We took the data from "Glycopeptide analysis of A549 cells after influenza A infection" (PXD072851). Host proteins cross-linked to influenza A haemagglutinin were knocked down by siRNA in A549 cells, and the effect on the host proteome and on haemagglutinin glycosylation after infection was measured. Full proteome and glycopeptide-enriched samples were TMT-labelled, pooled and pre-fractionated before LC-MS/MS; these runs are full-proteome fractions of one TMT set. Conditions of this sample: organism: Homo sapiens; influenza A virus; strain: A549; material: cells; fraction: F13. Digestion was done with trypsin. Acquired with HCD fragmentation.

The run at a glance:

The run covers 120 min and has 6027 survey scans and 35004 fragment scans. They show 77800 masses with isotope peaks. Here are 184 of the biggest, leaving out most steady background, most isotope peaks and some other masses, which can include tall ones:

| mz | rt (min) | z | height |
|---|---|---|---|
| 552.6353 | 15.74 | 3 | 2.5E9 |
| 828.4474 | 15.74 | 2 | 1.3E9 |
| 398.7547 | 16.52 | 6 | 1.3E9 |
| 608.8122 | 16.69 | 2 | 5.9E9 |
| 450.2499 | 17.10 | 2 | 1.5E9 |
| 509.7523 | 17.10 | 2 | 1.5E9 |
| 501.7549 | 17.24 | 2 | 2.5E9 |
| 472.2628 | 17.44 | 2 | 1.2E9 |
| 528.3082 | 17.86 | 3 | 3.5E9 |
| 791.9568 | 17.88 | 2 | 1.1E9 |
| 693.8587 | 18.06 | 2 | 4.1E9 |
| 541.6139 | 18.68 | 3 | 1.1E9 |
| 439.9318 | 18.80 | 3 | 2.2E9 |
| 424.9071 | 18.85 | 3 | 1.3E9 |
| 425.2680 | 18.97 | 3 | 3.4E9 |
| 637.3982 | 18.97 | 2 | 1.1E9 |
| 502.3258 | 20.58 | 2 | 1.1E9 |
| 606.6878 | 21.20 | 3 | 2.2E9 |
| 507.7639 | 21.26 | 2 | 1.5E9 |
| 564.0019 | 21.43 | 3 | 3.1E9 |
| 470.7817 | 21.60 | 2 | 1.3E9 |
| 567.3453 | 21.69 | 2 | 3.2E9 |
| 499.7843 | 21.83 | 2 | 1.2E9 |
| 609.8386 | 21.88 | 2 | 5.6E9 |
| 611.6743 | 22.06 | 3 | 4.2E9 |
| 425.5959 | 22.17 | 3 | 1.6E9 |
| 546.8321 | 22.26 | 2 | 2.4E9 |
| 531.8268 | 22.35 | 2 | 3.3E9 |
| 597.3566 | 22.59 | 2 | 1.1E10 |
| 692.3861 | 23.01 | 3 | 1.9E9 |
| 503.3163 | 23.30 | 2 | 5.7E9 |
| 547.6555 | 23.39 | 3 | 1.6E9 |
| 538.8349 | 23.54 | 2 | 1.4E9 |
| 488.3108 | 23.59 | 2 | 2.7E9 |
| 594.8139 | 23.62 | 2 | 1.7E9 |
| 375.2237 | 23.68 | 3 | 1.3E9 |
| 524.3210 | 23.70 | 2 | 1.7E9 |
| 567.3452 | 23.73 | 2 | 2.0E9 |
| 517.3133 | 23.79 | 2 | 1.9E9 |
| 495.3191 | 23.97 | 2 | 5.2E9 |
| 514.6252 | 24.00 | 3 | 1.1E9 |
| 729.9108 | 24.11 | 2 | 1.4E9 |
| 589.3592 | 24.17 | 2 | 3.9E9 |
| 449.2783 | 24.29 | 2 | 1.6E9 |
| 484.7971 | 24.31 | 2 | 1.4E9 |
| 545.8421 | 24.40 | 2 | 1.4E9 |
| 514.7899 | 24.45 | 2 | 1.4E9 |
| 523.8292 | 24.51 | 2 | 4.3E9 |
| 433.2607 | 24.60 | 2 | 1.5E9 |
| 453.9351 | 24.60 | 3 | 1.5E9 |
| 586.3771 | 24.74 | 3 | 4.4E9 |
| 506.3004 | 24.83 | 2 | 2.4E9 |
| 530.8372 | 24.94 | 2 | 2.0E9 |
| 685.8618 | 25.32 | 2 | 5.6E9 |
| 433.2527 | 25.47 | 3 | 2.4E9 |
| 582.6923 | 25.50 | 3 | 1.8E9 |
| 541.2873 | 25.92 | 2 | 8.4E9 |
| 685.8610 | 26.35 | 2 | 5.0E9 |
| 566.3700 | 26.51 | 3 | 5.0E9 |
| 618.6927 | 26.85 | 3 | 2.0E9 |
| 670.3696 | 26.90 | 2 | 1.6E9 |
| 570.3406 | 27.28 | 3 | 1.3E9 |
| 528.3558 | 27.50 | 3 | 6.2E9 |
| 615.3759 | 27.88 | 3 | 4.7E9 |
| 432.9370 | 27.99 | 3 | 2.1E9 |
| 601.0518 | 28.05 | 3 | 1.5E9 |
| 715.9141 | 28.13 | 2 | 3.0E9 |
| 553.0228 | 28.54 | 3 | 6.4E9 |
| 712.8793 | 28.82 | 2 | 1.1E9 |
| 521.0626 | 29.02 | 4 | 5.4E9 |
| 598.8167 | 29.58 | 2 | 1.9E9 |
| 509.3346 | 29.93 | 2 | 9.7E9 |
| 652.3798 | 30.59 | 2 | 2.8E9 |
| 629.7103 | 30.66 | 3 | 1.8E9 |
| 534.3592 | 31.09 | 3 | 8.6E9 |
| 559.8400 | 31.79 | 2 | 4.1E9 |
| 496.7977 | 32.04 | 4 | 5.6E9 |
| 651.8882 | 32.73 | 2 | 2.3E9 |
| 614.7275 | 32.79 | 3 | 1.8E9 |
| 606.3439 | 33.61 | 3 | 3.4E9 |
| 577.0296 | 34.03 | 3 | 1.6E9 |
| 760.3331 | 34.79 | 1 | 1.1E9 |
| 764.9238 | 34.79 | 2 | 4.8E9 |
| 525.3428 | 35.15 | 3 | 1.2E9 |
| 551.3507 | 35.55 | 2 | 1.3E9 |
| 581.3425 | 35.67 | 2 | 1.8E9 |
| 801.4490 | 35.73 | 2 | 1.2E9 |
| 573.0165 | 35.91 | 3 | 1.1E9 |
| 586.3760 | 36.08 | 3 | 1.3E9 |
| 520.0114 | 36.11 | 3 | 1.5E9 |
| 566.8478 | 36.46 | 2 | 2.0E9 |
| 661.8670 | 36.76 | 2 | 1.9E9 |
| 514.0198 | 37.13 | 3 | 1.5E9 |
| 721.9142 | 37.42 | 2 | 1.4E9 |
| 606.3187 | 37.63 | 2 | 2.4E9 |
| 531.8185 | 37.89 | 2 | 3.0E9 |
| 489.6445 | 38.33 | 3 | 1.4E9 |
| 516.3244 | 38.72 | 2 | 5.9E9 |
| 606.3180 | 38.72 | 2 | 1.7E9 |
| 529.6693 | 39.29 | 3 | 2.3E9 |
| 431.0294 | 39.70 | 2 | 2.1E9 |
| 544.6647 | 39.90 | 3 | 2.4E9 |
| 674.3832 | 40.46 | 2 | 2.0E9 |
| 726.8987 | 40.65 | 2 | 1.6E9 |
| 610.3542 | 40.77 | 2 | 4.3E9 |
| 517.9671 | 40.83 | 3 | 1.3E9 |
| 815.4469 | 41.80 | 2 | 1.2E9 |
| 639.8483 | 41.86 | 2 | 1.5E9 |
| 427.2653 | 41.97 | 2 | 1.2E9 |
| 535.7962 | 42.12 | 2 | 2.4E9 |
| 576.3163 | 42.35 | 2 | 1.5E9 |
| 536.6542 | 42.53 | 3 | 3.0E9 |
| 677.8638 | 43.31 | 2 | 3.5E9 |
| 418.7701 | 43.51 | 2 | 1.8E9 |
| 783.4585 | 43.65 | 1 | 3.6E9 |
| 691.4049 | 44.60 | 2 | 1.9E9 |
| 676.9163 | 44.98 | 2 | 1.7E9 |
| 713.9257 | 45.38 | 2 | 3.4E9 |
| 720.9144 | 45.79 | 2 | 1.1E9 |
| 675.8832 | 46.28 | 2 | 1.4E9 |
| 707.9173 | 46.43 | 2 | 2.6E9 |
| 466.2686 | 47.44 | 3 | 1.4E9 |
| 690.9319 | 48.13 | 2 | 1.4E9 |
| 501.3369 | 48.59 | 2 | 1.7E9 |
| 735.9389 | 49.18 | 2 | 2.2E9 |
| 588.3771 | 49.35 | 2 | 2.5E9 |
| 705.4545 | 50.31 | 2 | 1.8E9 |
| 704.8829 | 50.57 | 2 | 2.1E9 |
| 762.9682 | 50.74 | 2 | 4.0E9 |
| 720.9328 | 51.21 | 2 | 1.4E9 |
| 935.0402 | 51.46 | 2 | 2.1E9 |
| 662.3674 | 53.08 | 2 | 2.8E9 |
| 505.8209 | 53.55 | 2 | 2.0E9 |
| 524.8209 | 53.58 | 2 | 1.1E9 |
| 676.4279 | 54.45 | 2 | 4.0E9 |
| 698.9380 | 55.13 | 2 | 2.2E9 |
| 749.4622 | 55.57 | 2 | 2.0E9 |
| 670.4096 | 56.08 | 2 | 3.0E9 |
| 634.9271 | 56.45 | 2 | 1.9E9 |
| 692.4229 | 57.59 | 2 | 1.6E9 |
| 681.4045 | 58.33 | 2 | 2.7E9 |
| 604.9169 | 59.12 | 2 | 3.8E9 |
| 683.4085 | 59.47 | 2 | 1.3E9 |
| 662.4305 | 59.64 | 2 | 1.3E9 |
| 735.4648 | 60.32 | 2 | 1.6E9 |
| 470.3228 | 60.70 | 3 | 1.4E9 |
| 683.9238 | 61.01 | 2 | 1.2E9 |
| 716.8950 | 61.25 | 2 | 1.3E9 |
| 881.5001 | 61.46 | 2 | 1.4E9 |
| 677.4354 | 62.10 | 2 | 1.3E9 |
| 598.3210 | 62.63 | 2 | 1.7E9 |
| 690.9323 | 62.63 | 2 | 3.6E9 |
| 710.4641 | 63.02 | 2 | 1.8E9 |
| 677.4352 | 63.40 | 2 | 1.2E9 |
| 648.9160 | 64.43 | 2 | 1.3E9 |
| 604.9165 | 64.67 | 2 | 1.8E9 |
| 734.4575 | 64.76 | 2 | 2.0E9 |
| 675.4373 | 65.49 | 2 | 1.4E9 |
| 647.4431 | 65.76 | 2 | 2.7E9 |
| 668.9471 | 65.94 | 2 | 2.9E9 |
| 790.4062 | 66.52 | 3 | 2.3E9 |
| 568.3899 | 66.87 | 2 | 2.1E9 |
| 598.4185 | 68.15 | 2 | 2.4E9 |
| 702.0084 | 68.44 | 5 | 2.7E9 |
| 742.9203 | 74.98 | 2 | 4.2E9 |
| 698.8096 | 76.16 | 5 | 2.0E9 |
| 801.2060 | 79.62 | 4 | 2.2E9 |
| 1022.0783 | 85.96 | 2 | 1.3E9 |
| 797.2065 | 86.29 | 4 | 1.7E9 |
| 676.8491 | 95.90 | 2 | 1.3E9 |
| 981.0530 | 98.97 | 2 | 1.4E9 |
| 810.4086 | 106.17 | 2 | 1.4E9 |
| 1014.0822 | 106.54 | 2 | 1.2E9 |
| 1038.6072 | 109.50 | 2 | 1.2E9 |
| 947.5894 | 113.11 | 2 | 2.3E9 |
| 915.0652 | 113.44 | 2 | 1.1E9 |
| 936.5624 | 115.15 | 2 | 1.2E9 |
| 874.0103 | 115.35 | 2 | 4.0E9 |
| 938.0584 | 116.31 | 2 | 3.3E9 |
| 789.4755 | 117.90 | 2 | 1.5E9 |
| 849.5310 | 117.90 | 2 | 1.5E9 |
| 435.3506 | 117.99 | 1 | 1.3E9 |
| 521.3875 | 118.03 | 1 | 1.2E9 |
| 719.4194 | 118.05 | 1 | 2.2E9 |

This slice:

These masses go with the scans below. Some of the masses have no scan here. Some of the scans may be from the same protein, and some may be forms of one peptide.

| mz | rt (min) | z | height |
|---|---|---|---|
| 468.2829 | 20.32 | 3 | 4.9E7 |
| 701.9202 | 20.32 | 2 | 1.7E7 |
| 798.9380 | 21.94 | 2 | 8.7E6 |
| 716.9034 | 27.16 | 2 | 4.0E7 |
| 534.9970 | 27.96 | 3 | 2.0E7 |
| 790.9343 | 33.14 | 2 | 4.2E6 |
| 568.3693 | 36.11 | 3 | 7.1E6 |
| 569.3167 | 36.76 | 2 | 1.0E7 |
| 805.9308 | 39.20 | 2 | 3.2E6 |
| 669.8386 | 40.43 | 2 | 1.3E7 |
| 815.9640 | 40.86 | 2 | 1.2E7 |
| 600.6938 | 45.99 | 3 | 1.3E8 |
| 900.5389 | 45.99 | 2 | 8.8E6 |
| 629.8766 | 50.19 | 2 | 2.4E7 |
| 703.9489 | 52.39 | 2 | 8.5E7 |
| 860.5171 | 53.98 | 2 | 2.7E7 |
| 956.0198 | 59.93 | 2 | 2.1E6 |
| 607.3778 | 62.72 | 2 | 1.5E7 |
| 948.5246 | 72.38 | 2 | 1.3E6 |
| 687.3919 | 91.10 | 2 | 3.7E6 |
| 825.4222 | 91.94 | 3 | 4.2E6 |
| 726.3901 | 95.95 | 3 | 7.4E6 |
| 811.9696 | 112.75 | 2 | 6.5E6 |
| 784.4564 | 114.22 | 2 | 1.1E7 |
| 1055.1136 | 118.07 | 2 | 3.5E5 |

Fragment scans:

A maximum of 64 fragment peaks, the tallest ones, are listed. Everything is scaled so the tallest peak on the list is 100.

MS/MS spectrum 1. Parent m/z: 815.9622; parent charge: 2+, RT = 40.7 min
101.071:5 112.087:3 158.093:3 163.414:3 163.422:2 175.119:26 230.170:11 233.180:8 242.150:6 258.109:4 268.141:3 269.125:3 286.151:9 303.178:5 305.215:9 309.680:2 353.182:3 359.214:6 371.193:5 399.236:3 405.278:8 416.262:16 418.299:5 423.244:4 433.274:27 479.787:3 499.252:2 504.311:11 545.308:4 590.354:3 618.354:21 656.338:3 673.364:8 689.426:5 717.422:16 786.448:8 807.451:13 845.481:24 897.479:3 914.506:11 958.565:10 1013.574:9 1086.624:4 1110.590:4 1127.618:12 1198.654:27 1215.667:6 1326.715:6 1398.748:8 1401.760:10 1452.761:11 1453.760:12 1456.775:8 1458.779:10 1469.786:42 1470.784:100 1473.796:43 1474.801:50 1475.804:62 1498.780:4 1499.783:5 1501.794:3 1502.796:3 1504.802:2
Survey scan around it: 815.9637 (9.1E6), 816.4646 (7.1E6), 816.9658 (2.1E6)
Candidate: (tmtpro)-QANVQIQEIQR
Match probability: 99%
From: LINE-1 retrotransposable element ORF1 protein (L1RE1, Q9UN81)
Fragment ions:
* 433.274 = b1
* 1198.654 = y10
* 175.119 = y1
* 845.481 = b5
* 618.354 = b3
* 416.262 = y3
* 717.422 = b4
* 807.451 = p-17(2+)
* 1127.618 = y9
* 504.311 = b2
* 914.506 = y7
* 958.565 = b6
* 305.215 = intact tag
* 1013.574 = y8
* 286.151 = y2-17
* 786.448 = y6
* 405.278 = a1
* 673.364 = y5
* 1215.667 = b8
* 371.193 = int(IQE)
* 101.071 = Q immonium
* 303.178 = y2
* 689.426 = a4
* 545.308 = y4
* 1086.624 = b7
* 1110.590 = y9-17
* 158.093 = y1-17
* 399.236 = y3-17
* 353.182 = int(IQE-18)
* 590.354 = a3
* 112.087 = R-17 immonium
* 656.338 = y5-17
* 897.479 = y7-17
* 499.252 = int(QIQE)

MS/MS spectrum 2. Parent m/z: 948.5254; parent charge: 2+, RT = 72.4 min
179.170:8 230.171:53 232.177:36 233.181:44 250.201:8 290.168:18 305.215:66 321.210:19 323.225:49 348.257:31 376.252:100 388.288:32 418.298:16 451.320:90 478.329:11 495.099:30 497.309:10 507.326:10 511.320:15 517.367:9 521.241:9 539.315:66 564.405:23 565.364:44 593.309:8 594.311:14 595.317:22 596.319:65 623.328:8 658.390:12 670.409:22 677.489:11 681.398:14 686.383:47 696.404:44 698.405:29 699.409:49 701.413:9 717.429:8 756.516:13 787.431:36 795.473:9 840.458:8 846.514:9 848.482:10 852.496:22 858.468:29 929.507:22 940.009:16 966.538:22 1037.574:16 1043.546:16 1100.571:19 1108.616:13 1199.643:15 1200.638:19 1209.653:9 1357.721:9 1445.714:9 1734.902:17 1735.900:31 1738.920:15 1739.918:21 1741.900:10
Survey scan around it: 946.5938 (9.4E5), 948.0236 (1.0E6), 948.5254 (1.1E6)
Candidate: (tmtpro)-AYFTAANGVMNK(tmtpro) at M+1
Match probability: 99%
From: Very long chain fatty acid elongase 2 (ELOVL2, Q9NXB9)
Fragment ions:
* 376.252 = b1
* 451.320 = y1
* 305.215 = intact tag
* 539.315 = b2
* 686.383 = b3
* 696.404 = y3
* 565.364 = y2
* 787.431 = b4
* 348.257 = a1
* 858.468 = b5
* 852.496 = y5
* 929.507 = b6
* 966.538 = y6
* 1100.571 = b8
* 1200.638 = b9 isotope
* 1037.574 = y7
* 1043.546 = b7
* 1199.643 = b9
* 511.320 = a2
* 1108.616 = y8
* 658.390 = a3
* 1209.653 = y9
* 795.473 = y4
* 840.458 = b5-18

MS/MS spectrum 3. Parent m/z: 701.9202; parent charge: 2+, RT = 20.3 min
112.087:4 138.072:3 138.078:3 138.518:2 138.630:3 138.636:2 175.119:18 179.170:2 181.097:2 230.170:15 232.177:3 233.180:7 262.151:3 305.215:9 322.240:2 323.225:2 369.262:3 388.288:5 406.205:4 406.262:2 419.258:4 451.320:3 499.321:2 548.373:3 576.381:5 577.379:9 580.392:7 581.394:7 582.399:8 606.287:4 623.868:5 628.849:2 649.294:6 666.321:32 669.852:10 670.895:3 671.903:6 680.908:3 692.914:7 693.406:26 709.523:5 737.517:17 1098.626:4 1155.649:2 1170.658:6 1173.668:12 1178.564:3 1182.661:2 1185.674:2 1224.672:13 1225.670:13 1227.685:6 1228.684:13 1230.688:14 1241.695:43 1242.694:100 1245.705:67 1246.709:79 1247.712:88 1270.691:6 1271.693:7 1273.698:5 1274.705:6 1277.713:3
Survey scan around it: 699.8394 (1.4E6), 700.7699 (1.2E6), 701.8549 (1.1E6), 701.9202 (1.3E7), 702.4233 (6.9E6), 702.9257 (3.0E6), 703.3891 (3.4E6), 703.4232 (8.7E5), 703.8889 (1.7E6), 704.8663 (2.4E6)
Candidate: (tmtpro)-K(tmtpro)PYGSSR
Match probability: 95%
From: Mitochondrial fission regulator 1 (MTFR1, Q15390)
Fragment ions:
* 666.321 = y6
* 693.406 = p-17(2+)
* 175.119 = y1
* 737.517 = b1
* 305.215 = intact tag
* 692.914 = p-18(2+)
* 649.294 = y6-17
* 709.523 = a1
* 406.205 = y4
* 112.087 = R-17 immonium
* 262.151 = y2

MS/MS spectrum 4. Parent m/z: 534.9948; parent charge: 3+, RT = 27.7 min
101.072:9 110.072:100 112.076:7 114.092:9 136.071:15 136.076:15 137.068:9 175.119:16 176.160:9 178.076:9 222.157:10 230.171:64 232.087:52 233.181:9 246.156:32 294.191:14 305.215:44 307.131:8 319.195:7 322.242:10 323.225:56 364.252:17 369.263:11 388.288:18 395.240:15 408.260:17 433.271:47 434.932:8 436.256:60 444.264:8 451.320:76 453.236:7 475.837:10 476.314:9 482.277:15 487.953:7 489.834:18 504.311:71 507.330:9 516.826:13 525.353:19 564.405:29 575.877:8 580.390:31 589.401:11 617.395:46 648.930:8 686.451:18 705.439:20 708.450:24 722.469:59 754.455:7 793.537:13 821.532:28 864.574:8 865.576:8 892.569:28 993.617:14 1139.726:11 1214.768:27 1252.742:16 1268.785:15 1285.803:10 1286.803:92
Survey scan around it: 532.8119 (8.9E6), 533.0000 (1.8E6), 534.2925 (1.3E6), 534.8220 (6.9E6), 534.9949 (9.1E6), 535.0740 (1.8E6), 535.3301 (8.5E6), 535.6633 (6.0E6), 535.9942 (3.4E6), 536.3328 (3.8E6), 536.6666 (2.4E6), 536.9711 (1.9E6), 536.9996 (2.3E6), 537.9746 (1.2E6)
Candidate: (tmtpro)-K(tmtpro)QLAM(ox)VMR at M+2
Match probability: 25%
Runners-up: (tmtpro)-K(tmtpro)QLAMVM(ox)R at M+2 (20%)
The doubt is over which residue is modified.
From: Glia-derived nexin (SERPINE2, P07093), if the peptide is right
Fragment ions (top candidate):
* 305.215 = intact tag
* 525.353 = b4(2+)
* 489.834 = b3(2+)
* 175.119 = y1
* 369.263 = b1(2+)
* 101.072 = Q immonium
* 865.576 = b2

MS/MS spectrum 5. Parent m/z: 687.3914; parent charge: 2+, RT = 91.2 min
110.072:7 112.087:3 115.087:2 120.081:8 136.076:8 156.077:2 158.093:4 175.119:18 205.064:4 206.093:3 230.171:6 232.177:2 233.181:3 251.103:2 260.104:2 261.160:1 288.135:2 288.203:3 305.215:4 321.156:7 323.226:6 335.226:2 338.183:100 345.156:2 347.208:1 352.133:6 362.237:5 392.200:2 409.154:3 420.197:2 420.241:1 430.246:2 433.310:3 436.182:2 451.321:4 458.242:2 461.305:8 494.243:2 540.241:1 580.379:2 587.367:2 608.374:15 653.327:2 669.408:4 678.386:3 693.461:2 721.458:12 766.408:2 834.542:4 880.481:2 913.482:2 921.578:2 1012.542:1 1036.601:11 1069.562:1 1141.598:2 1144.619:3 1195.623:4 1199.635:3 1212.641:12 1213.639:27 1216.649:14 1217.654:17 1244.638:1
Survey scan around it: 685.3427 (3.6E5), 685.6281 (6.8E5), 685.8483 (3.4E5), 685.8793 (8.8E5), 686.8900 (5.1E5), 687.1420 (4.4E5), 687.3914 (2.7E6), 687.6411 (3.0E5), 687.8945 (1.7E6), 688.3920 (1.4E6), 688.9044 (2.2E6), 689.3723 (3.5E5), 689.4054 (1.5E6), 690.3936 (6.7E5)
Candidate: (tmtpro)-GVFLLSDYR
Match probability: 99%
From: E3 ubiquitin-protein ligase CHFR (CHFR, Q96EP1)
Fragment ions:
* 338.183 = y2
* 175.119 = y1
* 608.374 = b3
* 721.458 = b4
* 1036.601 = b7
* 136.076 = Y immonium
* 461.305 = b2
* 120.081 = F immonium
* 321.156 = y2-17
* 362.237 = b1
* 158.093 = y1-17
* 834.542 = b5
* 305.215 = intact tag
* 433.310 = a2
* 678.386 = p-18(2+)
* 112.087 = R-17 immonium
* 913.482 = y7
* 580.379 = a3
* 921.578 = b6
* 766.408 = y6
* 436.182 = y3-17
* 653.327 = y5
* 693.461 = a4
* 540.241 = y4
* 261.160 = int(FL)
* 1012.542 = y8

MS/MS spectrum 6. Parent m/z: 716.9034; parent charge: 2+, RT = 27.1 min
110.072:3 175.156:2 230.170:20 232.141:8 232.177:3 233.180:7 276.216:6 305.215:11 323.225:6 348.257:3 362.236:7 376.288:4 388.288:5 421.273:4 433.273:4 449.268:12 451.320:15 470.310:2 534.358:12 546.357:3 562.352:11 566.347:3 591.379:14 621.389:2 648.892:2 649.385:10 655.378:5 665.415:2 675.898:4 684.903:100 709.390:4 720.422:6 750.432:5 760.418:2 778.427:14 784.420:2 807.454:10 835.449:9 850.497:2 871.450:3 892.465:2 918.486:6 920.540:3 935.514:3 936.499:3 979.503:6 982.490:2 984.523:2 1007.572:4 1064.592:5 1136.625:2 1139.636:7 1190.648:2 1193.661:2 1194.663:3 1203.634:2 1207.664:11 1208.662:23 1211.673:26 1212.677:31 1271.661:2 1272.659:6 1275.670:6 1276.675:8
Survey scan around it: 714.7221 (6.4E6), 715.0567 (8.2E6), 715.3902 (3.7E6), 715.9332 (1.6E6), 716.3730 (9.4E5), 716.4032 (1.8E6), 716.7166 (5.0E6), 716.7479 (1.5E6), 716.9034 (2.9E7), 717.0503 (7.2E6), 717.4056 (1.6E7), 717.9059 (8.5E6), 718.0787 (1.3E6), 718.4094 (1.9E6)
Candidate: (tmtpro)-GSLSEGM(ox)K(tmtpro)
Match probability: 99%
From: Serine/threonine-protein kinase PRP4 homolog (PRP4K, Q13523)
Fragment ions:
* 684.903 = p-64(2+)
* 451.320 = y1
* 778.427 = b5
* 591.379 = y3-64
* 449.268 = b2
* 534.358 = a3
* 305.215 = intact tag
* 562.352 = b3
* 807.454 = a6
* 649.385 = b4
* 835.449 = b6
* 362.236 = b1
* 720.422 = y4-64
* 918.486 = b7-64
* 750.432 = a5
* 655.378 = y3
* 421.273 = a2
* 1007.572 = y7-64
* 920.540 = y6-64
* 871.450 = y5
* 621.389 = a4
* 982.490 = b7
* 760.418 = b5-18
* 784.420 = y4

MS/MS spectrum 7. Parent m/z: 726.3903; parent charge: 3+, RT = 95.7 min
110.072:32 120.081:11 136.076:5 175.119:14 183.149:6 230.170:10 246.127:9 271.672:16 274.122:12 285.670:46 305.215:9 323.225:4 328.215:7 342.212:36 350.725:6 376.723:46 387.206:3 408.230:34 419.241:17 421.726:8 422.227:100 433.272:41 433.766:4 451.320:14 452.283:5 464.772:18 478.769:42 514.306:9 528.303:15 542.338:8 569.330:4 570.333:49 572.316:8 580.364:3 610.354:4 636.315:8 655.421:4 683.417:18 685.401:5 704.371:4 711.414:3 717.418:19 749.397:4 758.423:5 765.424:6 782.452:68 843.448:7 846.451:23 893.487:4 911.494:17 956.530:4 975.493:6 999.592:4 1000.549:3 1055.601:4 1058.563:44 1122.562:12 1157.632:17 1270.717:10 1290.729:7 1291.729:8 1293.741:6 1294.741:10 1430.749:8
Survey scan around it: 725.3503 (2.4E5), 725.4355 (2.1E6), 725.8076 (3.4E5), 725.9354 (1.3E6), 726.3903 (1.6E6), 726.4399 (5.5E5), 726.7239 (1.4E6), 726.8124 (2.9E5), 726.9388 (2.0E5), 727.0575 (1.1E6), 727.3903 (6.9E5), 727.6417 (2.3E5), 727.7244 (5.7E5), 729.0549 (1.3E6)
Candidate: (tmtpro)-QHLC(cam)LVFEPLSM(ox)NLR
Match probability: 99%
From: Serine/threonine-protein kinase PRP4 homolog (PRP4K, Q13523)
Fragment ions:
* 422.227 = b4(2+)
* 782.452 = y7-64
* 570.333 = b2
* 285.670 = b2(2+)
* 1058.563 = y9-64
* 478.769 = b5(2+)
* 433.272 = b1
* 342.212 = b3(2+)
* 110.072 = H immonium
* 846.451 = y7
* 683.417 = b3
* 1157.632 = y10-64
* 911.494 = y8-64
* 528.303 = b6(2+)
* 175.119 = y1
* 274.122 = int(LC(cam))
* 1122.562 = y9
* 120.081 = F immonium
* 1270.717 = y11-64
* 246.127 = int(LC(cam)-28)
* 305.215 = intact tag
* 572.316 = y5-64
* 1430.749 = y12-64
* 542.338 = a2
* 636.315 = y5
* 843.448 = b4
* 975.493 = y8
* 685.401 = y6-64
* 749.397 = y6
* 956.530 = b5
* 655.421 = a3
* 1055.601 = b6
* 387.206 = int(LC(cam)L)

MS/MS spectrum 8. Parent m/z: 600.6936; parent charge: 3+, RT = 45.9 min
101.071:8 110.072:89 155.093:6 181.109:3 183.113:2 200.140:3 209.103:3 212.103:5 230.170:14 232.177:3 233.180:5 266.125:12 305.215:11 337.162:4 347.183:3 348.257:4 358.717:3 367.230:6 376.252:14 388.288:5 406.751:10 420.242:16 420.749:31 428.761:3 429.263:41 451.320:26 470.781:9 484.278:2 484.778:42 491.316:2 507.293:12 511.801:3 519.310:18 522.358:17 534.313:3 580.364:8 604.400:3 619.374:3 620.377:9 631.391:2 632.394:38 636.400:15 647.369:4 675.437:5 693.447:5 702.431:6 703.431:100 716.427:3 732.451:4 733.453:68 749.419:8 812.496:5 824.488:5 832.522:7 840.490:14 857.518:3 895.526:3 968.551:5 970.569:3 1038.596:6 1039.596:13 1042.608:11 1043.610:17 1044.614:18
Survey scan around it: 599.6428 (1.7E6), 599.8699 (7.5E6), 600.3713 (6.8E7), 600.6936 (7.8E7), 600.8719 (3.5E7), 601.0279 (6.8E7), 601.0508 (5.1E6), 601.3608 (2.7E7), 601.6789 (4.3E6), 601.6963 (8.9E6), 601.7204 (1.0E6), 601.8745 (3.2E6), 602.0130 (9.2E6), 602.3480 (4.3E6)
Candidate: (tmtpro)-DVLAHQVPNAK(tmtpro)
Match probability: 99%
From: Ribosome biogenesis protein NOP53 (NOP53, Q9NZM5)
Fragment ions:
* 703.431 = b4
* 110.072 = H immonium
* 733.453 = y4
* 484.778 = b6(2+)
* 632.394 = b3
* 420.749 = b5(2+)
* 451.320 = y1
* 519.310 = b2
* 522.358 = y2
* 420.242 = b1
* 636.400 = y3
* 840.490 = b5
* 266.125 = int(HQ)
* 305.215 = intact tag
* 101.071 = Q immonium
* 832.522 = y5
* 367.230 = y4(2+)
* 812.496 = a5
* 212.103 = int(PN)
* 968.551 = b6
* 675.437 = a4
* 337.162 = int(AHQ)
* 604.400 = a3
* 619.374 = y3-17
* 716.427 = y4-17
* 209.103 = int(AH)
* 534.313 = b7(2+)
* 181.109 = int(AH-28)
* 358.717 = y4-17(2+)
* 491.316 = a2

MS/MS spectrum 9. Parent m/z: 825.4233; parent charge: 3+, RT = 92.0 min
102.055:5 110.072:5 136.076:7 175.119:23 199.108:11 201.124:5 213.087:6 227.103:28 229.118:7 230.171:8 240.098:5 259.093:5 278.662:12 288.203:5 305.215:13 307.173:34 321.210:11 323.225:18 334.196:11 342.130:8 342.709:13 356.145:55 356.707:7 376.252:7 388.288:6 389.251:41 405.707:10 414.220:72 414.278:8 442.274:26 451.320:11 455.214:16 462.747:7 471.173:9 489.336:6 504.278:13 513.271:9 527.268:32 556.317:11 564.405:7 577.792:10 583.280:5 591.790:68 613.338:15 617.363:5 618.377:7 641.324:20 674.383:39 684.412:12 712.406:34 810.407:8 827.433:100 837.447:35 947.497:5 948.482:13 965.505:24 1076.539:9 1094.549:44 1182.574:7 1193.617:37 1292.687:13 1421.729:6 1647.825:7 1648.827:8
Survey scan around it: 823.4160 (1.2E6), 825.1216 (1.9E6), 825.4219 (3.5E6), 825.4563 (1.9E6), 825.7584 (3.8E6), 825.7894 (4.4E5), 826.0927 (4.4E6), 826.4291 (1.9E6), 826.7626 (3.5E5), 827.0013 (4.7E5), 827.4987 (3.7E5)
Candidate: (tmtpro)-HNGVDPEEVVEQYGIDTIR
Match probability: 99%
From: Leucine--tRNA ligase, mitochondrial (LARS2, Q15031)
Fragment ions:
* 827.433 = b5
* 414.220 = b5(2+)
* 591.790 = b8(2+)
* 356.145 = int(PEE)
* 1094.549 = y9
* 389.251 = y3
* 674.383 = y6
* 1193.617 = y10
* 837.447 = y7
* 307.173 = b3(2+)
* 712.406 = b4
* 527.268 = b7(2+)
* 227.103 = int(PE)
* 442.274 = b1
* 965.505 = y8
* 175.119 = y1
* 641.324 = b9(2+)
* 455.214 = int(PEEV)
* 613.338 = b3
* 305.215 = intact tag
* 948.482 = y8-17
* 1292.687 = y11
* 504.278 = y4
* 278.662 = b2(2+)
* 684.412 = a4
* 199.108 = int(PE-28)
* 556.317 = b2
* 405.707 = b5-17(2+)
* 471.173 = int(DPEE)
* 1076.539 = y9-18
* 1648.827 = y14 isotope
* 414.278 = a1
* 342.130 = int(DPE)
* 810.407 = b5-17
* 462.747 = b6(2+)
* 1647.825 = y14
* 229.118 = int(EV)
* 1182.574 = b8
* 356.707 = b4(2+)
* 136.076 = Y immonium
* 1421.729 = y12
* 213.087 = int(DP)
* 102.055 = E immonium
* 947.497 = y8-18
* 110.072 = H immonium
* 288.203 = y2
* 617.363 = y5
* 259.093 = int(EE)
* 583.280 = b8-17(2+)
* 201.124 = int(EV-28)

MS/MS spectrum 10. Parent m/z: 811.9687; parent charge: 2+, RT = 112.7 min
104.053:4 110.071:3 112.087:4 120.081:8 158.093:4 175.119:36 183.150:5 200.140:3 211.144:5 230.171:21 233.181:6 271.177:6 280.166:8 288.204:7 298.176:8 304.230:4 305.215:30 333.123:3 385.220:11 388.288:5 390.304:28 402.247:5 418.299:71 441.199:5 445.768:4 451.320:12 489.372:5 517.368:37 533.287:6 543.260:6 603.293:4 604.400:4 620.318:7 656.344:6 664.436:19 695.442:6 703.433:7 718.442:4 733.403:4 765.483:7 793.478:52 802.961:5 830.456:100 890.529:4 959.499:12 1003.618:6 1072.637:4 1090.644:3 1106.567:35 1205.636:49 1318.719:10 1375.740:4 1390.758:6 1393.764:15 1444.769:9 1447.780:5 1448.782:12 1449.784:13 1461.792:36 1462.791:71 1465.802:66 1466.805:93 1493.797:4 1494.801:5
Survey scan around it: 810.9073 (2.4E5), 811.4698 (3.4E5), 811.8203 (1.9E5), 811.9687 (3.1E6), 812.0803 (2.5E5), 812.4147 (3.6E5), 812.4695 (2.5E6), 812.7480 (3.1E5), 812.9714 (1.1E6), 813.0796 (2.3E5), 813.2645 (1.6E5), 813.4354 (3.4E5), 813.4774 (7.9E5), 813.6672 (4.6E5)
Candidate: (tmtpro)-LVFEPLSMNLR
Match probability: 99%
From: Serine/threonine-protein kinase PRP4 homolog (PRP4K, Q13523)
Fragment ions:
* 830.456 = y7
* 418.299 = b1
* 793.478 = b4
* 1205.636 = y10
* 517.368 = b2
* 175.119 = y1
* 1106.567 = y9
* 305.215 = intact tag
* 390.304 = a1
* 664.436 = b3
* 959.499 = y8
* 385.220 = y3-17
* 280.166 = int(PLS-18)
* 120.081 = F immonium
* 298.176 = int(PLS)
* 620.318 = y5
* 765.483 = a4
* 288.204 = y2
* 533.287 = y4
* 543.260 = int(PLSMN)
* 271.177 = y2-17
* 656.344 = int(PLSMNL)
* 1003.618 = b6
* 402.247 = y3
* 489.372 = a2
* 802.961 = p-18(2+)
* 183.150 = int(PL-28)
* 211.144 = int(PL)
* 158.093 = y1-17
* 603.293 = y5-17
* 112.087 = R-17 immonium
* 733.403 = y6
* 890.529 = b5
* 104.053 = M immonium
* 1072.637 = b7-18
* 333.123 = int(SMN)
* 1090.644 = b7

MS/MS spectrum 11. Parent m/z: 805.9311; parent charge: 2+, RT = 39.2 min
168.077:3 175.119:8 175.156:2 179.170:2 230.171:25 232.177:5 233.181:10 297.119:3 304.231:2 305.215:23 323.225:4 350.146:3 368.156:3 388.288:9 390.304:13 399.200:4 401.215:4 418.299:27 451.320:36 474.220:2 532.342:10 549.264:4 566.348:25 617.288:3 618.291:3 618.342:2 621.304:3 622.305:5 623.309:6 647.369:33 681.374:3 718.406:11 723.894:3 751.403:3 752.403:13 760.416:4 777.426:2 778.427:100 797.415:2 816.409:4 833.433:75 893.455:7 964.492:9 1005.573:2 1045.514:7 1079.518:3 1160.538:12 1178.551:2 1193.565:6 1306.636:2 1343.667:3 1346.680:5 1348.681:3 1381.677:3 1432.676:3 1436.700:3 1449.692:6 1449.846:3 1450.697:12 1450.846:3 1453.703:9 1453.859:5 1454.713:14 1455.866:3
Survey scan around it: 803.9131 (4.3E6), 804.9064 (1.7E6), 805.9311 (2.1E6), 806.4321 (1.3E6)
Candidate: (tmtpro)-LNDADPDDK(tmtpro)
Match probability: 99%
From: Serine/threonine-protein kinase PRP4 homolog (PRP4K, Q13523)
Fragment ions:
* 778.427 = y4
* 833.433 = b5
* 451.320 = y1
* 647.369 = b3
* 418.299 = b1
* 566.348 = y2
* 305.215 = intact tag
* 390.304 = a1
* 1160.538 = b8
* 718.406 = b4
* 532.342 = b2
* 964.492 = y6
* 893.455 = y5
* 1045.514 = b7
* 1193.565 = y8
* 816.409 = b5-17
* 760.416 = y4-18
* 681.374 = y3
* 1079.518 = y7
* 797.415 = p-17(2+)

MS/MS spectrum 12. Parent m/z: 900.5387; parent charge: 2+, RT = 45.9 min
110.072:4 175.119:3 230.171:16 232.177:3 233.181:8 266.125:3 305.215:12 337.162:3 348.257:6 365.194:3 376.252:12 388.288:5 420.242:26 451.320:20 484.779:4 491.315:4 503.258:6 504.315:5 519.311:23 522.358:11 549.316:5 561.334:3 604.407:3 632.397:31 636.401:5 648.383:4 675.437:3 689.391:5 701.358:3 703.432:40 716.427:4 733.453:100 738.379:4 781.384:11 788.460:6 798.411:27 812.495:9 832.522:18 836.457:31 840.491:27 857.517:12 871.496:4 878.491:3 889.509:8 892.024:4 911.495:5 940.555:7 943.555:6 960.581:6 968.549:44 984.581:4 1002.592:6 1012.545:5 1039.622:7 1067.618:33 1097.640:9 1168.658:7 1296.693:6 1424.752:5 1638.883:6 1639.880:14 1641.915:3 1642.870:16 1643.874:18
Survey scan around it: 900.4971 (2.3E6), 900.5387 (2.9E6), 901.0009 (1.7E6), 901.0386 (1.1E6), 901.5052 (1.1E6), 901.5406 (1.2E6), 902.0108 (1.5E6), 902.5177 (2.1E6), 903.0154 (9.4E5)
Same neutral mass as scan 8, at another charge and at about the same time. Recurring here: scan 8's b5, b6, b6(2+), y1, y2, y3, y4 and y5.
Candidate: (tmtpro)-DVLAHQVPNAK(tmtpro)
Match probability: 99%
From: Ribosome biogenesis protein NOP53 (NOP53, Q9NZM5)
Fragment ions:
* 733.453 = y4
* 968.549 = b6
* 703.432 = b4
* 1067.618 = b7
* 632.397 = b3
* 840.491 = b5
* 420.242 = b1
* 519.311 = b2
* 451.320 = y1
* 832.522 = y5
* 305.215 = intact tag
* 522.358 = y2
* 1097.640 = y7
* 812.495 = a5
* 940.555 = a6
* 1039.622 = a7
* 960.581 = y6
* 943.555 = y6-17
* 636.401 = y3
* 491.315 = a2
* 110.072 = H immonium
* 892.024 = p-17(2+)
* 716.427 = y4-17
* 484.779 = b6(2+)
* 675.437 = a4
* 337.162 = int(AHQ)
* 266.125 = int(HQ)
* 365.194 = int(HQV)
Probable co-eluting peptide: (tmtpro)-AQGAGVTLPPTPSGSR/2 at m/z 900.50, with y1 175.119, y5 503.258, b3 561.334, b5 689.391, y7 701.358, b6 788.460, y8 798.411, b7 889.509, y9 911.495, b8 1002.592, y10 1012.545, y14 1296.693, y15 1424.752

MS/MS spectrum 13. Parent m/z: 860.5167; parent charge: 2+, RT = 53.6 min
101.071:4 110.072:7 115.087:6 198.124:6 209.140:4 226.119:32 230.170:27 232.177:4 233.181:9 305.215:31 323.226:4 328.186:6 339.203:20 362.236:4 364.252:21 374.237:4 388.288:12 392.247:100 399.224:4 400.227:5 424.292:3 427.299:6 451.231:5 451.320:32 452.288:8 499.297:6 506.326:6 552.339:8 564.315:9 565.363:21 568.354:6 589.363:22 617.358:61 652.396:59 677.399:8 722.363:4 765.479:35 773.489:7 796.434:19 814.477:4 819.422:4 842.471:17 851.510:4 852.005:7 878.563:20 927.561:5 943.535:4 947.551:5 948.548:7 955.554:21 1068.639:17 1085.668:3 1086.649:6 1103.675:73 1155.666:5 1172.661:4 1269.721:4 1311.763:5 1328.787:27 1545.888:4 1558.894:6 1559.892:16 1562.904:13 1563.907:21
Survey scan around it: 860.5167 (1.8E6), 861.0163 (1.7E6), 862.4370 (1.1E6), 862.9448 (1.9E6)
Candidate: (tmtpro)-SPQPQLLSNK(tmtpro)
Match probability: 99%
From: Leucine--tRNA ligase, mitochondrial (LARS2, Q15031)
Fragment ions:
* 392.247 = b1
* 1103.675 = y7
* 617.358 = b3
* 652.396 = y3
* 765.479 = y4
* 226.119 = int(PQ)
* 451.320 = y1
* 305.215 = intact tag
* 1328.787 = y9
* 589.363 = a3
* 364.252 = a1
* 955.554 = b6
* 565.363 = y2
* 878.563 = y5
* 339.203 = int(PQL)
* 1068.639 = b7
* 842.471 = b5
* 564.315 = int(PQPQL)
* 452.288 = int(PQLL)
* 552.339 = y7(2+)
* 677.399 = int(PQPQLL)
* 852.005 = p-17(2+)
* 1086.649 = y7-17
* 198.124 = int(PQ-28)
* 451.231 = int(PQPQ)
* 1155.666 = b8
* 1311.763 = y9-17
* 927.561 = a6
* 814.477 = a5
* 1269.721 = b9
* 851.510 = p-18(2+)
* 101.071 = Q immonium
* 1085.668 = y7-18

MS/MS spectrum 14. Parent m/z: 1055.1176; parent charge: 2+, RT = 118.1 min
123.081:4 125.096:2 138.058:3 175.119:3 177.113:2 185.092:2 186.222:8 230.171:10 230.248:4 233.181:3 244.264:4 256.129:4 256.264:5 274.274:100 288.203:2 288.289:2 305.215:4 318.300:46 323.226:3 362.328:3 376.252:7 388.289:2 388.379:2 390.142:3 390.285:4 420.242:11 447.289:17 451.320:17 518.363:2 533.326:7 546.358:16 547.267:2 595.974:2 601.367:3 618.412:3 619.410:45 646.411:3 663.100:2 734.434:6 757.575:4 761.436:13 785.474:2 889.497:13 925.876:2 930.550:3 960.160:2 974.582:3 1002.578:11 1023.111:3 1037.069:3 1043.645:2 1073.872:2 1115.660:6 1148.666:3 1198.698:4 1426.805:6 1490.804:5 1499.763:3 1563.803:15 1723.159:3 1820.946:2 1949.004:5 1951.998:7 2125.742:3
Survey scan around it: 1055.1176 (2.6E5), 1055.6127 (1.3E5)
Candidate: (tmtpro)-DLLDQILM(ox)LDPAK(tmtpro)
Match probability: 90%
From: Serine/threonine-protein kinase PRP4 homolog (PRP4K, Q13523)
Fragment ions:
* 619.410 = y3
* 451.320 = y1
* 889.497 = b5
* 761.436 = b4
* 1002.578 = b6
* 420.242 = b1
* 533.326 = b2
* 1115.660 = b7
* 1426.805 = b10-64
* 734.434 = y4
* 1490.804 = b10
* 305.215 = intact tag
* 1198.698 = b8-64
* 646.411 = b3
* 974.582 = a6
* 1023.111 = p-64(2+)
* 618.412 = a3
* 1043.645 = y7-64

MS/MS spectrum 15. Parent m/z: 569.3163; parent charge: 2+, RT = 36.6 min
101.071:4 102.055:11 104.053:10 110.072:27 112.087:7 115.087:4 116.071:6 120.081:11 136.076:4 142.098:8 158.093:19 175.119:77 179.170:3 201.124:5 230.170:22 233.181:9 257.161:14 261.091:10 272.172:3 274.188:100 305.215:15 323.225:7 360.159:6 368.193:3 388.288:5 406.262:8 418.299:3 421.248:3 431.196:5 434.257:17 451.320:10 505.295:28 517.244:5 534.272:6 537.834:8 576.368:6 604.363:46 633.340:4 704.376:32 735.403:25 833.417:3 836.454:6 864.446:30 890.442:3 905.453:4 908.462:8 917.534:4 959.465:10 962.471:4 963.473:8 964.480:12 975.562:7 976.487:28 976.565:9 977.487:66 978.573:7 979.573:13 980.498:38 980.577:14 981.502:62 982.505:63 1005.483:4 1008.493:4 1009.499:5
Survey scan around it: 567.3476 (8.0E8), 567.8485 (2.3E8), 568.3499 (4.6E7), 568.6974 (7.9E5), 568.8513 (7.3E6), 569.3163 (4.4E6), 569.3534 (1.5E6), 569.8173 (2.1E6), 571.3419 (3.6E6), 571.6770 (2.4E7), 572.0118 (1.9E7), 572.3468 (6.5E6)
Candidate: (tmtpro)-EAVMEVR
Match probability: 99%
From: Sec1 family domain-containing protein 2 (SCFD2, Q8WU76)
Fragment ions:
* 274.188 = y2
* 175.119 = y1
* 604.363 = b3
* 704.376 = y6
* 864.446 = b5
* 505.295 = b2
* 735.403 = b4
* 158.093 = y1-17
* 434.257 = b1
* 305.215 = intact tag
* 257.161 = y2-17
* 102.055 = E immonium
* 104.053 = M immonium
* 261.091 = int(ME)
* 406.262 = a1
* 112.087 = R-17 immonium
* 836.454 = a5
* 576.368 = a3
* 534.272 = y4
* 360.159 = int(VME)
* 517.244 = y4-17
* 431.196 = int(AVME)
* 633.340 = y5

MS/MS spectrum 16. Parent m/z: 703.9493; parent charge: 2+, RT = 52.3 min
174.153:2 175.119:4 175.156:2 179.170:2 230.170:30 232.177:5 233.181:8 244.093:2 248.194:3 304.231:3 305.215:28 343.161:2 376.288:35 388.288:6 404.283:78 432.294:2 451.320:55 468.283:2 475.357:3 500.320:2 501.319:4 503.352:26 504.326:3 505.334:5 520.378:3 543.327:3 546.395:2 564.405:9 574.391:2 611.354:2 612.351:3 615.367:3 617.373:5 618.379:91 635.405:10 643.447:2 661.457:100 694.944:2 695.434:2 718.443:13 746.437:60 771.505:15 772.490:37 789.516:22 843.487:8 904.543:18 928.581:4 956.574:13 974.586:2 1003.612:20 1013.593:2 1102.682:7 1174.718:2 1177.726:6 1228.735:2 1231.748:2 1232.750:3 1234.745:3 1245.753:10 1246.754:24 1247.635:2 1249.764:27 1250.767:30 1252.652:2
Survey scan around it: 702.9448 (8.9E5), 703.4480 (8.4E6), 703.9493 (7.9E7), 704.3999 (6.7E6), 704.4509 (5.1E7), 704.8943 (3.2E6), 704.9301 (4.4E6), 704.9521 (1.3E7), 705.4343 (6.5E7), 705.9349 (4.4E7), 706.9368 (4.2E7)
Candidate: (tmtpro)-VVDQPLK(tmtpro)
Match probability: 99%
From: Parafibromin (CDC73, Q6P1J9)
Fragment ions:
* 661.457 = y3
* 618.379 = b3
* 404.283 = b1
* 746.437 = b4
* 451.320 = y1
* 772.490 = y4-17
* 376.288 = a1
* 305.215 = intact tag
* 503.352 = b2
* 789.516 = y4
* 1003.612 = y6
* 904.543 = y5
* 771.505 = y4-18
* 956.574 = b6
* 718.443 = a4
* 564.405 = y2
* 843.487 = b5
* 928.581 = a6
* 475.357 = a2
* 695.434 = p-17(2+)
* 694.944 = p-18(2+)
* 343.161 = int(VDQ)
* 244.093 = int(DQ)
* 546.395 = y2-18
* 643.447 = y3-18

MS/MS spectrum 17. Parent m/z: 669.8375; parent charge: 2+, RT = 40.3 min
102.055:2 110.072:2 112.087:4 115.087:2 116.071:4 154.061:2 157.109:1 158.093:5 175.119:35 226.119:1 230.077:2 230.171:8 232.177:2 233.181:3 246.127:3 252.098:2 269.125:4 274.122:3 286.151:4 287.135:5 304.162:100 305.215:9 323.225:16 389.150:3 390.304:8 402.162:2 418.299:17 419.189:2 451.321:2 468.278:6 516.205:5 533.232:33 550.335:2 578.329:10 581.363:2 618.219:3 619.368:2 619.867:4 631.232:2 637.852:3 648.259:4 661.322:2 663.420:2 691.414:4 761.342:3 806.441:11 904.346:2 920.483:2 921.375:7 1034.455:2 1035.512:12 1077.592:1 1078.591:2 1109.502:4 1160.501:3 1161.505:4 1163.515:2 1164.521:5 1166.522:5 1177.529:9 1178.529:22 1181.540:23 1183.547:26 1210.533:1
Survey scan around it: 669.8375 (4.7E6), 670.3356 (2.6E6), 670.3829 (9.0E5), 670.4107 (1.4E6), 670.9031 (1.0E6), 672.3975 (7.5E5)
Candidate: (tmtpro)-IC(cam)LDNDER
Match probability: 99%
From: Centromere protein C (CENPC, Q03188)
Fragment ions:
* 304.162 = y2
* 175.119 = y1
* 533.232 = y4
* 418.299 = b1
* 1035.512 = b6
* 806.441 = b4
* 578.329 = b2
* 305.215 = intact tag
* 390.304 = a1
* 921.375 = y7
* 158.093 = y1-17
* 516.205 = y4-17
* 287.135 = y2-17
* 112.087 = R-17 immonium
* 286.151 = y2-18
* 648.259 = y5
* 691.414 = b3
* 389.150 = int(C(cam)LD)
* 246.127 = int(C(cam)L-28)
* 761.342 = y6
* 274.122 = int(C(cam)L)
* 402.162 = y3-17
* 419.189 = y3
* 920.483 = b5
* 631.232 = y5-17
* 230.077 = int(DN)
* 663.420 = a3
* 904.346 = y7-17
* 661.322 = p-17(2+)
* 102.055 = E immonium
* 550.335 = a2
* 157.109 = y1-18

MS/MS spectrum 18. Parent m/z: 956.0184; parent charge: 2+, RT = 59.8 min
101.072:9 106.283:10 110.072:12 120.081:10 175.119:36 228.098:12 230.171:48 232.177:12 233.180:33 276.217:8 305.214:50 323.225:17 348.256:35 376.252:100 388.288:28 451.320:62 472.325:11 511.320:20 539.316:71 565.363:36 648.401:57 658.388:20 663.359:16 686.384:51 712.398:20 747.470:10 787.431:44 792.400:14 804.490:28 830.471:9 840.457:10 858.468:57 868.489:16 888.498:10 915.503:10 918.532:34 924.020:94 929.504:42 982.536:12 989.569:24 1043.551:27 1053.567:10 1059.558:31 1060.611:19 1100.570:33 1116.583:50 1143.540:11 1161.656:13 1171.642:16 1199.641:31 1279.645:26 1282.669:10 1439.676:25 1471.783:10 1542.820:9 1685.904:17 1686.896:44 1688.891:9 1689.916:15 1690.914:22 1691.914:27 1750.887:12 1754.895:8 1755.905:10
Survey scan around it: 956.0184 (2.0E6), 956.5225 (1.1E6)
Candidate: (tmtpro)-AYFTAANGVM(ox)NK(tmtpro)
Match probability: 99%
From: Very long chain fatty acid elongase 2 (ELOVL2, Q9NXB9)
Fragment ions:
* 376.252 = b1
* 924.020 = p-64(2+)
* 539.316 = b2
* 451.320 = y1
* 858.468 = b5
* 648.401 = y3-64
* 686.384 = b3
* 305.214 = intact tag
* 787.431 = b4
* 929.504 = b6
* 565.363 = y2
* 348.256 = a1
* 918.532 = y6-64
* 1100.570 = b8
* 1199.641 = b9
* 804.490 = y5-64
* 1043.551 = b7
* 989.569 = y7-64
* 658.388 = a3
* 511.320 = a2
* 712.398 = y3
* 1060.611 = y8-64
* 1171.642 = a9
* 868.489 = y5
* 1161.656 = y9-64
* 982.536 = y6
* 840.457 = b5-18
* 1053.567 = y7
* 747.470 = y4-64
* 1282.669 = b10-64
* 1471.783 = y11-64
* 120.081 = F immonium
* 830.471 = a5

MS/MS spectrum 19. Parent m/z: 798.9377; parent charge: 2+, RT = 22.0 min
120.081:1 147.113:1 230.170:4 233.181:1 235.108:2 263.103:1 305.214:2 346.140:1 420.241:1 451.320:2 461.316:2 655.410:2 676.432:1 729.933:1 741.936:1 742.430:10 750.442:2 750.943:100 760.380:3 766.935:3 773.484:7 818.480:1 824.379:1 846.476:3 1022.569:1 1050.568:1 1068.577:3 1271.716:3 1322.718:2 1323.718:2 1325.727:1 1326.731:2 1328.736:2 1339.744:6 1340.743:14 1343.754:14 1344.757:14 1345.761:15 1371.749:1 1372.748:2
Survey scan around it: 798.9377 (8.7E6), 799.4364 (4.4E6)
Candidate: (tmtpro)-DM(ox)QEPPAGK(tmtpro)
Match probability: 90%
From: Very long chain fatty acid elongase 2 (ELOVL2, Q9NXB9)
Fragment ions:
* 773.484 = y5
* 766.935 = p-64(2+)
* 760.380 = b4-64
* 451.320 = y1
* 305.214 = intact tag
* 824.379 = b4
* 676.432 = y4
* 420.241 = b1

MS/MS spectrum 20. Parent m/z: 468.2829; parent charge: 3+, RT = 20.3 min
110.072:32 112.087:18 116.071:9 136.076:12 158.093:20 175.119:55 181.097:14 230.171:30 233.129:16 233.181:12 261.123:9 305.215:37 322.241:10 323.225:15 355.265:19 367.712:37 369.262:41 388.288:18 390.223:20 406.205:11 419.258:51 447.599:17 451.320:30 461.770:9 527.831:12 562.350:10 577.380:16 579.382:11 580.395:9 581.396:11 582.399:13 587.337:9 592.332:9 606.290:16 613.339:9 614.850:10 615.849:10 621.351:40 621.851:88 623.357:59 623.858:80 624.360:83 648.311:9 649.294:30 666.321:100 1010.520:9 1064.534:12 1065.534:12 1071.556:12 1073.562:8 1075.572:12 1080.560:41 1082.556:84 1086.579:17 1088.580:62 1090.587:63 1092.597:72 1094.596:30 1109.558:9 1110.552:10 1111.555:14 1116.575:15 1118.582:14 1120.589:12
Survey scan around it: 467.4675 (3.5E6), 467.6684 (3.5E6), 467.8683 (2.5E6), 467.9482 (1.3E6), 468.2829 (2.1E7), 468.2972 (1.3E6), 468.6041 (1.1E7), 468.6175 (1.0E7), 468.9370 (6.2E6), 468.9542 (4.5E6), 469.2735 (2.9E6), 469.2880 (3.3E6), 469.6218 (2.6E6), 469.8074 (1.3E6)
The same neutral mass as scan 3, in a different charge state and at about the same time. Shared peaks include that scan's y1, y4 and y6.
Candidate: (tmtpro)-K(tmtpro)PYGSSR
Match probability: 95%
From: Mitochondrial fission regulator 1 (MTFR1, Q15390)
Fragment ions:
* 666.321 = y6
* 175.119 = y1
* 369.262 = b1(2+)
* 305.215 = intact tag
* 649.294 = y6-17
* 158.093 = y1-17
* 112.087 = R-17 immonium
* 136.076 = Y immonium
* 527.831 = b4(2+)
* 406.205 = y4
* 648.311 = y6-18

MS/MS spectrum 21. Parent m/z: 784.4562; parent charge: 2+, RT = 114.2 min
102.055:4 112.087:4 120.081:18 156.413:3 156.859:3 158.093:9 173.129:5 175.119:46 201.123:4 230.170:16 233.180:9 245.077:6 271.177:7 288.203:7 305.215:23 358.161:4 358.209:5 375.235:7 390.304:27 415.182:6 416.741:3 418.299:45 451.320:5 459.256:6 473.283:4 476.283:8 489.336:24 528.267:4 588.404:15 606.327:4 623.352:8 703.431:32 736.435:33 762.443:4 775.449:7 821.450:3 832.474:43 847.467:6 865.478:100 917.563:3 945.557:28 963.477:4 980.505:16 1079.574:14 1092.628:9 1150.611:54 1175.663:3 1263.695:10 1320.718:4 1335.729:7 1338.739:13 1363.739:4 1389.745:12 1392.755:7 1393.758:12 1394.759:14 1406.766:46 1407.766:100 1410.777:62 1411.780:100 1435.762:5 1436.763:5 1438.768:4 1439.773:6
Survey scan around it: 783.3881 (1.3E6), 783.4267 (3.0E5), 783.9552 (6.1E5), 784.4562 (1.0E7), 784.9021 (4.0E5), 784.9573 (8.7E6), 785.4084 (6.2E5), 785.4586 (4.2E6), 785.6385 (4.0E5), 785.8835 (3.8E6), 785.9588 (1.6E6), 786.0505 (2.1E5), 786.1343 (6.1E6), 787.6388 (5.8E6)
Candidate: (tmtpro)-IAVDELFTSLR
Match probability: 99%
From: Sec1 family domain-containing protein 2 (SCFD2, Q8WU76)
Fragment ions:
* 865.478 = y7
* 1150.611 = y10
* 175.119 = y1
* 418.299 = b1
* 832.474 = b5
* 736.435 = y6
* 703.431 = b4
* 945.557 = b6
* 390.304 = a1
* 489.336 = b2
* 305.215 = intact tag
* 120.081 = F immonium
* 980.505 = y8
* 588.404 = b3
* 1079.574 = y9
* 158.093 = y1-17
* 1092.628 = b7
* 623.352 = y5
* 476.283 = y4
* 375.235 = y3
* 288.203 = y2
* 775.449 = p-18(2+)
* 271.177 = y2-17
* 459.256 = y4-17
* 847.467 = y7-18
* 245.077 = int(DE)
* 415.182 = int(AVDE)
* 358.209 = y3-17
* 173.129 = int(SL-28)
* 201.123 = int(SL)
* 358.161 = int(DEL)
* 102.055 = E immonium
* 963.477 = y8-17
* 112.087 = R-17 immonium
* 606.327 = y5-17
* 917.563 = a6
* 1175.663 = b8-18

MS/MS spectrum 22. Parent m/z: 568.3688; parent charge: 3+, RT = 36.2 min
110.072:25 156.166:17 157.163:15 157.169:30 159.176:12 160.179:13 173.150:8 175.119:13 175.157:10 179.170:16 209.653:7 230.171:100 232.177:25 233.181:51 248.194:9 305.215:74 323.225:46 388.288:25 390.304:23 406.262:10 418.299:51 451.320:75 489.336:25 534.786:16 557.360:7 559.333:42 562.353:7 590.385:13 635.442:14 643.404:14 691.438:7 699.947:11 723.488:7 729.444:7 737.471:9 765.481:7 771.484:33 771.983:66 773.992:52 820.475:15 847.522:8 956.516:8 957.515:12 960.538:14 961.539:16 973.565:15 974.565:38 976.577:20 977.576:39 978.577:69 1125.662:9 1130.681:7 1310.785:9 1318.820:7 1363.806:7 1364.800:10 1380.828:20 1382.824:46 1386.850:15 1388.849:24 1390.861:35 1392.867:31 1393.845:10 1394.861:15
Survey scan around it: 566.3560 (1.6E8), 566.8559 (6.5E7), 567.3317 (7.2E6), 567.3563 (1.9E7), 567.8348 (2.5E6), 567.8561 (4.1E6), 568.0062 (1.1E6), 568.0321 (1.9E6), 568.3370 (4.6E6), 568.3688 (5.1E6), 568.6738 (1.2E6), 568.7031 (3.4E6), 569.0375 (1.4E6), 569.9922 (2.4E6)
Candidate: (tmtpro)-LATTEK(tmtpro)K(tmtpro)
Match probability: 99%
From: Ribosome biogenesis protein NOP53 (NOP53, Q9NZM5)
Fragment ions:
* 451.320 = y1
* 305.215 = intact tag
* 418.299 = b1
* 489.336 = b2
* 390.304 = a1
* 820.475 = b5
* 643.404 = y6(2+)
* 590.385 = b3
* 557.360 = y4(2+)
* 691.438 = b4

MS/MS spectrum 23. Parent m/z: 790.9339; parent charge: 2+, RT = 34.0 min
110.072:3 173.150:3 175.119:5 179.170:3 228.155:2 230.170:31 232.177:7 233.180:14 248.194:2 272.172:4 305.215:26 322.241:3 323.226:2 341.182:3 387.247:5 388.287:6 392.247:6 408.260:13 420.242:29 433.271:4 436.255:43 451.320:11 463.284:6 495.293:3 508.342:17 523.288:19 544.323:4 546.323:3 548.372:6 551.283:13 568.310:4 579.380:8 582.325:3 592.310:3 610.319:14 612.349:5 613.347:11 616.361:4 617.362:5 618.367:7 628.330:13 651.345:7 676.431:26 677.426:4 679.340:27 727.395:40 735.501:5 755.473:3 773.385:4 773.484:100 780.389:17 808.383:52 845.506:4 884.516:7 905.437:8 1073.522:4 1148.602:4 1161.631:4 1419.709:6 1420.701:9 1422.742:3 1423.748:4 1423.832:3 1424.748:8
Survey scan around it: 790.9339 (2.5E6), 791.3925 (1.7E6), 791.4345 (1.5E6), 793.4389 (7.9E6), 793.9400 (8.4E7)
Compared with scan 19, the neutral mass is about 16.01 Da lighter. Recurring here: that scan's b1, y1, y4 and y5. Shifted by that mass: that scan's b4 to 808.383.
Candidate: (tmtpro)-DMQEPPAGK(tmtpro)
Match probability: 99%
From: Very long chain fatty acid elongase 2 (ELOVL2, Q9NXB9)
Fragment ions:
* 773.484 = y5
* 808.383 = b4
* 420.242 = b1
* 679.340 = b3
* 676.431 = y4
* 305.215 = intact tag
* 523.288 = a2
* 780.389 = a4
* 508.342 = y2
* 551.283 = b2
* 451.320 = y1
* 905.437 = b5
* 579.380 = y3
* 884.516 = y6-18
* 651.345 = a3
* 392.247 = a1
* 387.247 = y5(2+)
* 1161.631 = y8
* 1073.522 = b7

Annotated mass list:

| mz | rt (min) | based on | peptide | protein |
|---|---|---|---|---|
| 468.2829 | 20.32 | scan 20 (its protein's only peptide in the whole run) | (tmtpro)-K(tmtpro)PYGSSR | MTFR1 (rests on one peptide) |
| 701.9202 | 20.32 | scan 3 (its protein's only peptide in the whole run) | (tmtpro)-K(tmtpro)PYGSSR | MTFR1 (rests on one peptide) |
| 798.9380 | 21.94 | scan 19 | (tmtpro)-DM(ox)QEPPAGK(tmtpro) | ELOVL2 |
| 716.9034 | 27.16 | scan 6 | (tmtpro)-GSLSEGM(ox)K(tmtpro) | PRP4K |
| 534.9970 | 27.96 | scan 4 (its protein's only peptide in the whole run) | (tmtpro)-K(tmtpro)QLAM(ox)VMR at M+2 (only a guess) | SERPINE2, if the peptide is right (rests on one peptide) |
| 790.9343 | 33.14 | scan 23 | (tmtpro)-DMQEPPAGK(tmtpro) | ELOVL2 |
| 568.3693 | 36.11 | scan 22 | (tmtpro)-LATTEK(tmtpro)K(tmtpro) | NOP53 |
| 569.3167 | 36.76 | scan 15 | (tmtpro)-EAVMEVR | SCFD2 |
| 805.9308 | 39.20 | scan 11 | (tmtpro)-LNDADPDDK(tmtpro) | PRP4K |
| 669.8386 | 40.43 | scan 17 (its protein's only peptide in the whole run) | (tmtpro)-IC(cam)LDNDER | CENPC (rests on one peptide) |
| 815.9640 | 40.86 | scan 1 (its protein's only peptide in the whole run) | (tmtpro)-QANVQIQEIQR | L1RE1 (rests on one peptide) |
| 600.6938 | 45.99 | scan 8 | (tmtpro)-DVLAHQVPNAK(tmtpro) | NOP53 |
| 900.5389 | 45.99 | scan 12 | (tmtpro)-DVLAHQVPNAK(tmtpro) | NOP53 |
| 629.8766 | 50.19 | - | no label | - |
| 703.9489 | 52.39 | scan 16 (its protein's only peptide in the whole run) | (tmtpro)-VVDQPLK(tmtpro) | CDC73 (rests on one peptide) |
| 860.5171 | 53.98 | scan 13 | (tmtpro)-SPQPQLLSNK(tmtpro) | LARS2 |
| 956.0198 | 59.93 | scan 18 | (tmtpro)-AYFTAANGVM(ox)NK(tmtpro) | ELOVL2 |
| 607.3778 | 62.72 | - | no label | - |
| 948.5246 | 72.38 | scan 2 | (tmtpro)-AYFTAANGVMNK(tmtpro) at M+1 | ELOVL2 |
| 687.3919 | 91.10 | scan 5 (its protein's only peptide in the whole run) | (tmtpro)-GVFLLSDYR | CHFR (rests on one peptide) |
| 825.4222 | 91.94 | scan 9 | (tmtpro)-HNGVDPEEVVEQYGIDTIR | LARS2 |
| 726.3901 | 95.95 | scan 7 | (tmtpro)-QHLC(cam)LVFEPLSM(ox)NLR | PRP4K |
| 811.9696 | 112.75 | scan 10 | (tmtpro)-LVFEPLSMNLR | PRP4K |
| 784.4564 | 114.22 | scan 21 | (tmtpro)-IAVDELFTSLR | SCFD2 |
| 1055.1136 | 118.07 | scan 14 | (tmtpro)-DLLDQILM(ox)LDPAK(tmtpro) | PRP4K |

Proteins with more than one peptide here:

- Scans 2, 18, 19 and 23: 2 peptides of Very long chain fatty acid elongase 2 (ELOVL2, Q9NXB9). These scans cover residues 265-273 and 282-293 of its 296 residues.
- Scans 6, 7, 10, 11 and 14: 5 peptides of Serine/threonine-protein kinase PRP4 homolog (PRP4K, Q13523). These scans cover residues 506-513, 739-747, 761-775 and 978-990 of its 1007 residues.
- Scans 8, 12 and 22: 2 peptides of Ribosome biogenesis protein NOP53 (NOP53, Q9NZM5). These scans cover residues 133-143 and 331-337 of its 478 residues.
- Scans 9 and 13: 2 peptides of Leucine--tRNA ligase, mitochondrial (LARS2, Q15031). These scans cover residues 645-663 and 711-720 of its 903 residues.
- Scans 15 and 21: 2 peptides of Sec1 family domain-containing protein 2 (SCFD2, Q8WU76). These scans cover residues 354-360 and 535-545 of its 684 residues.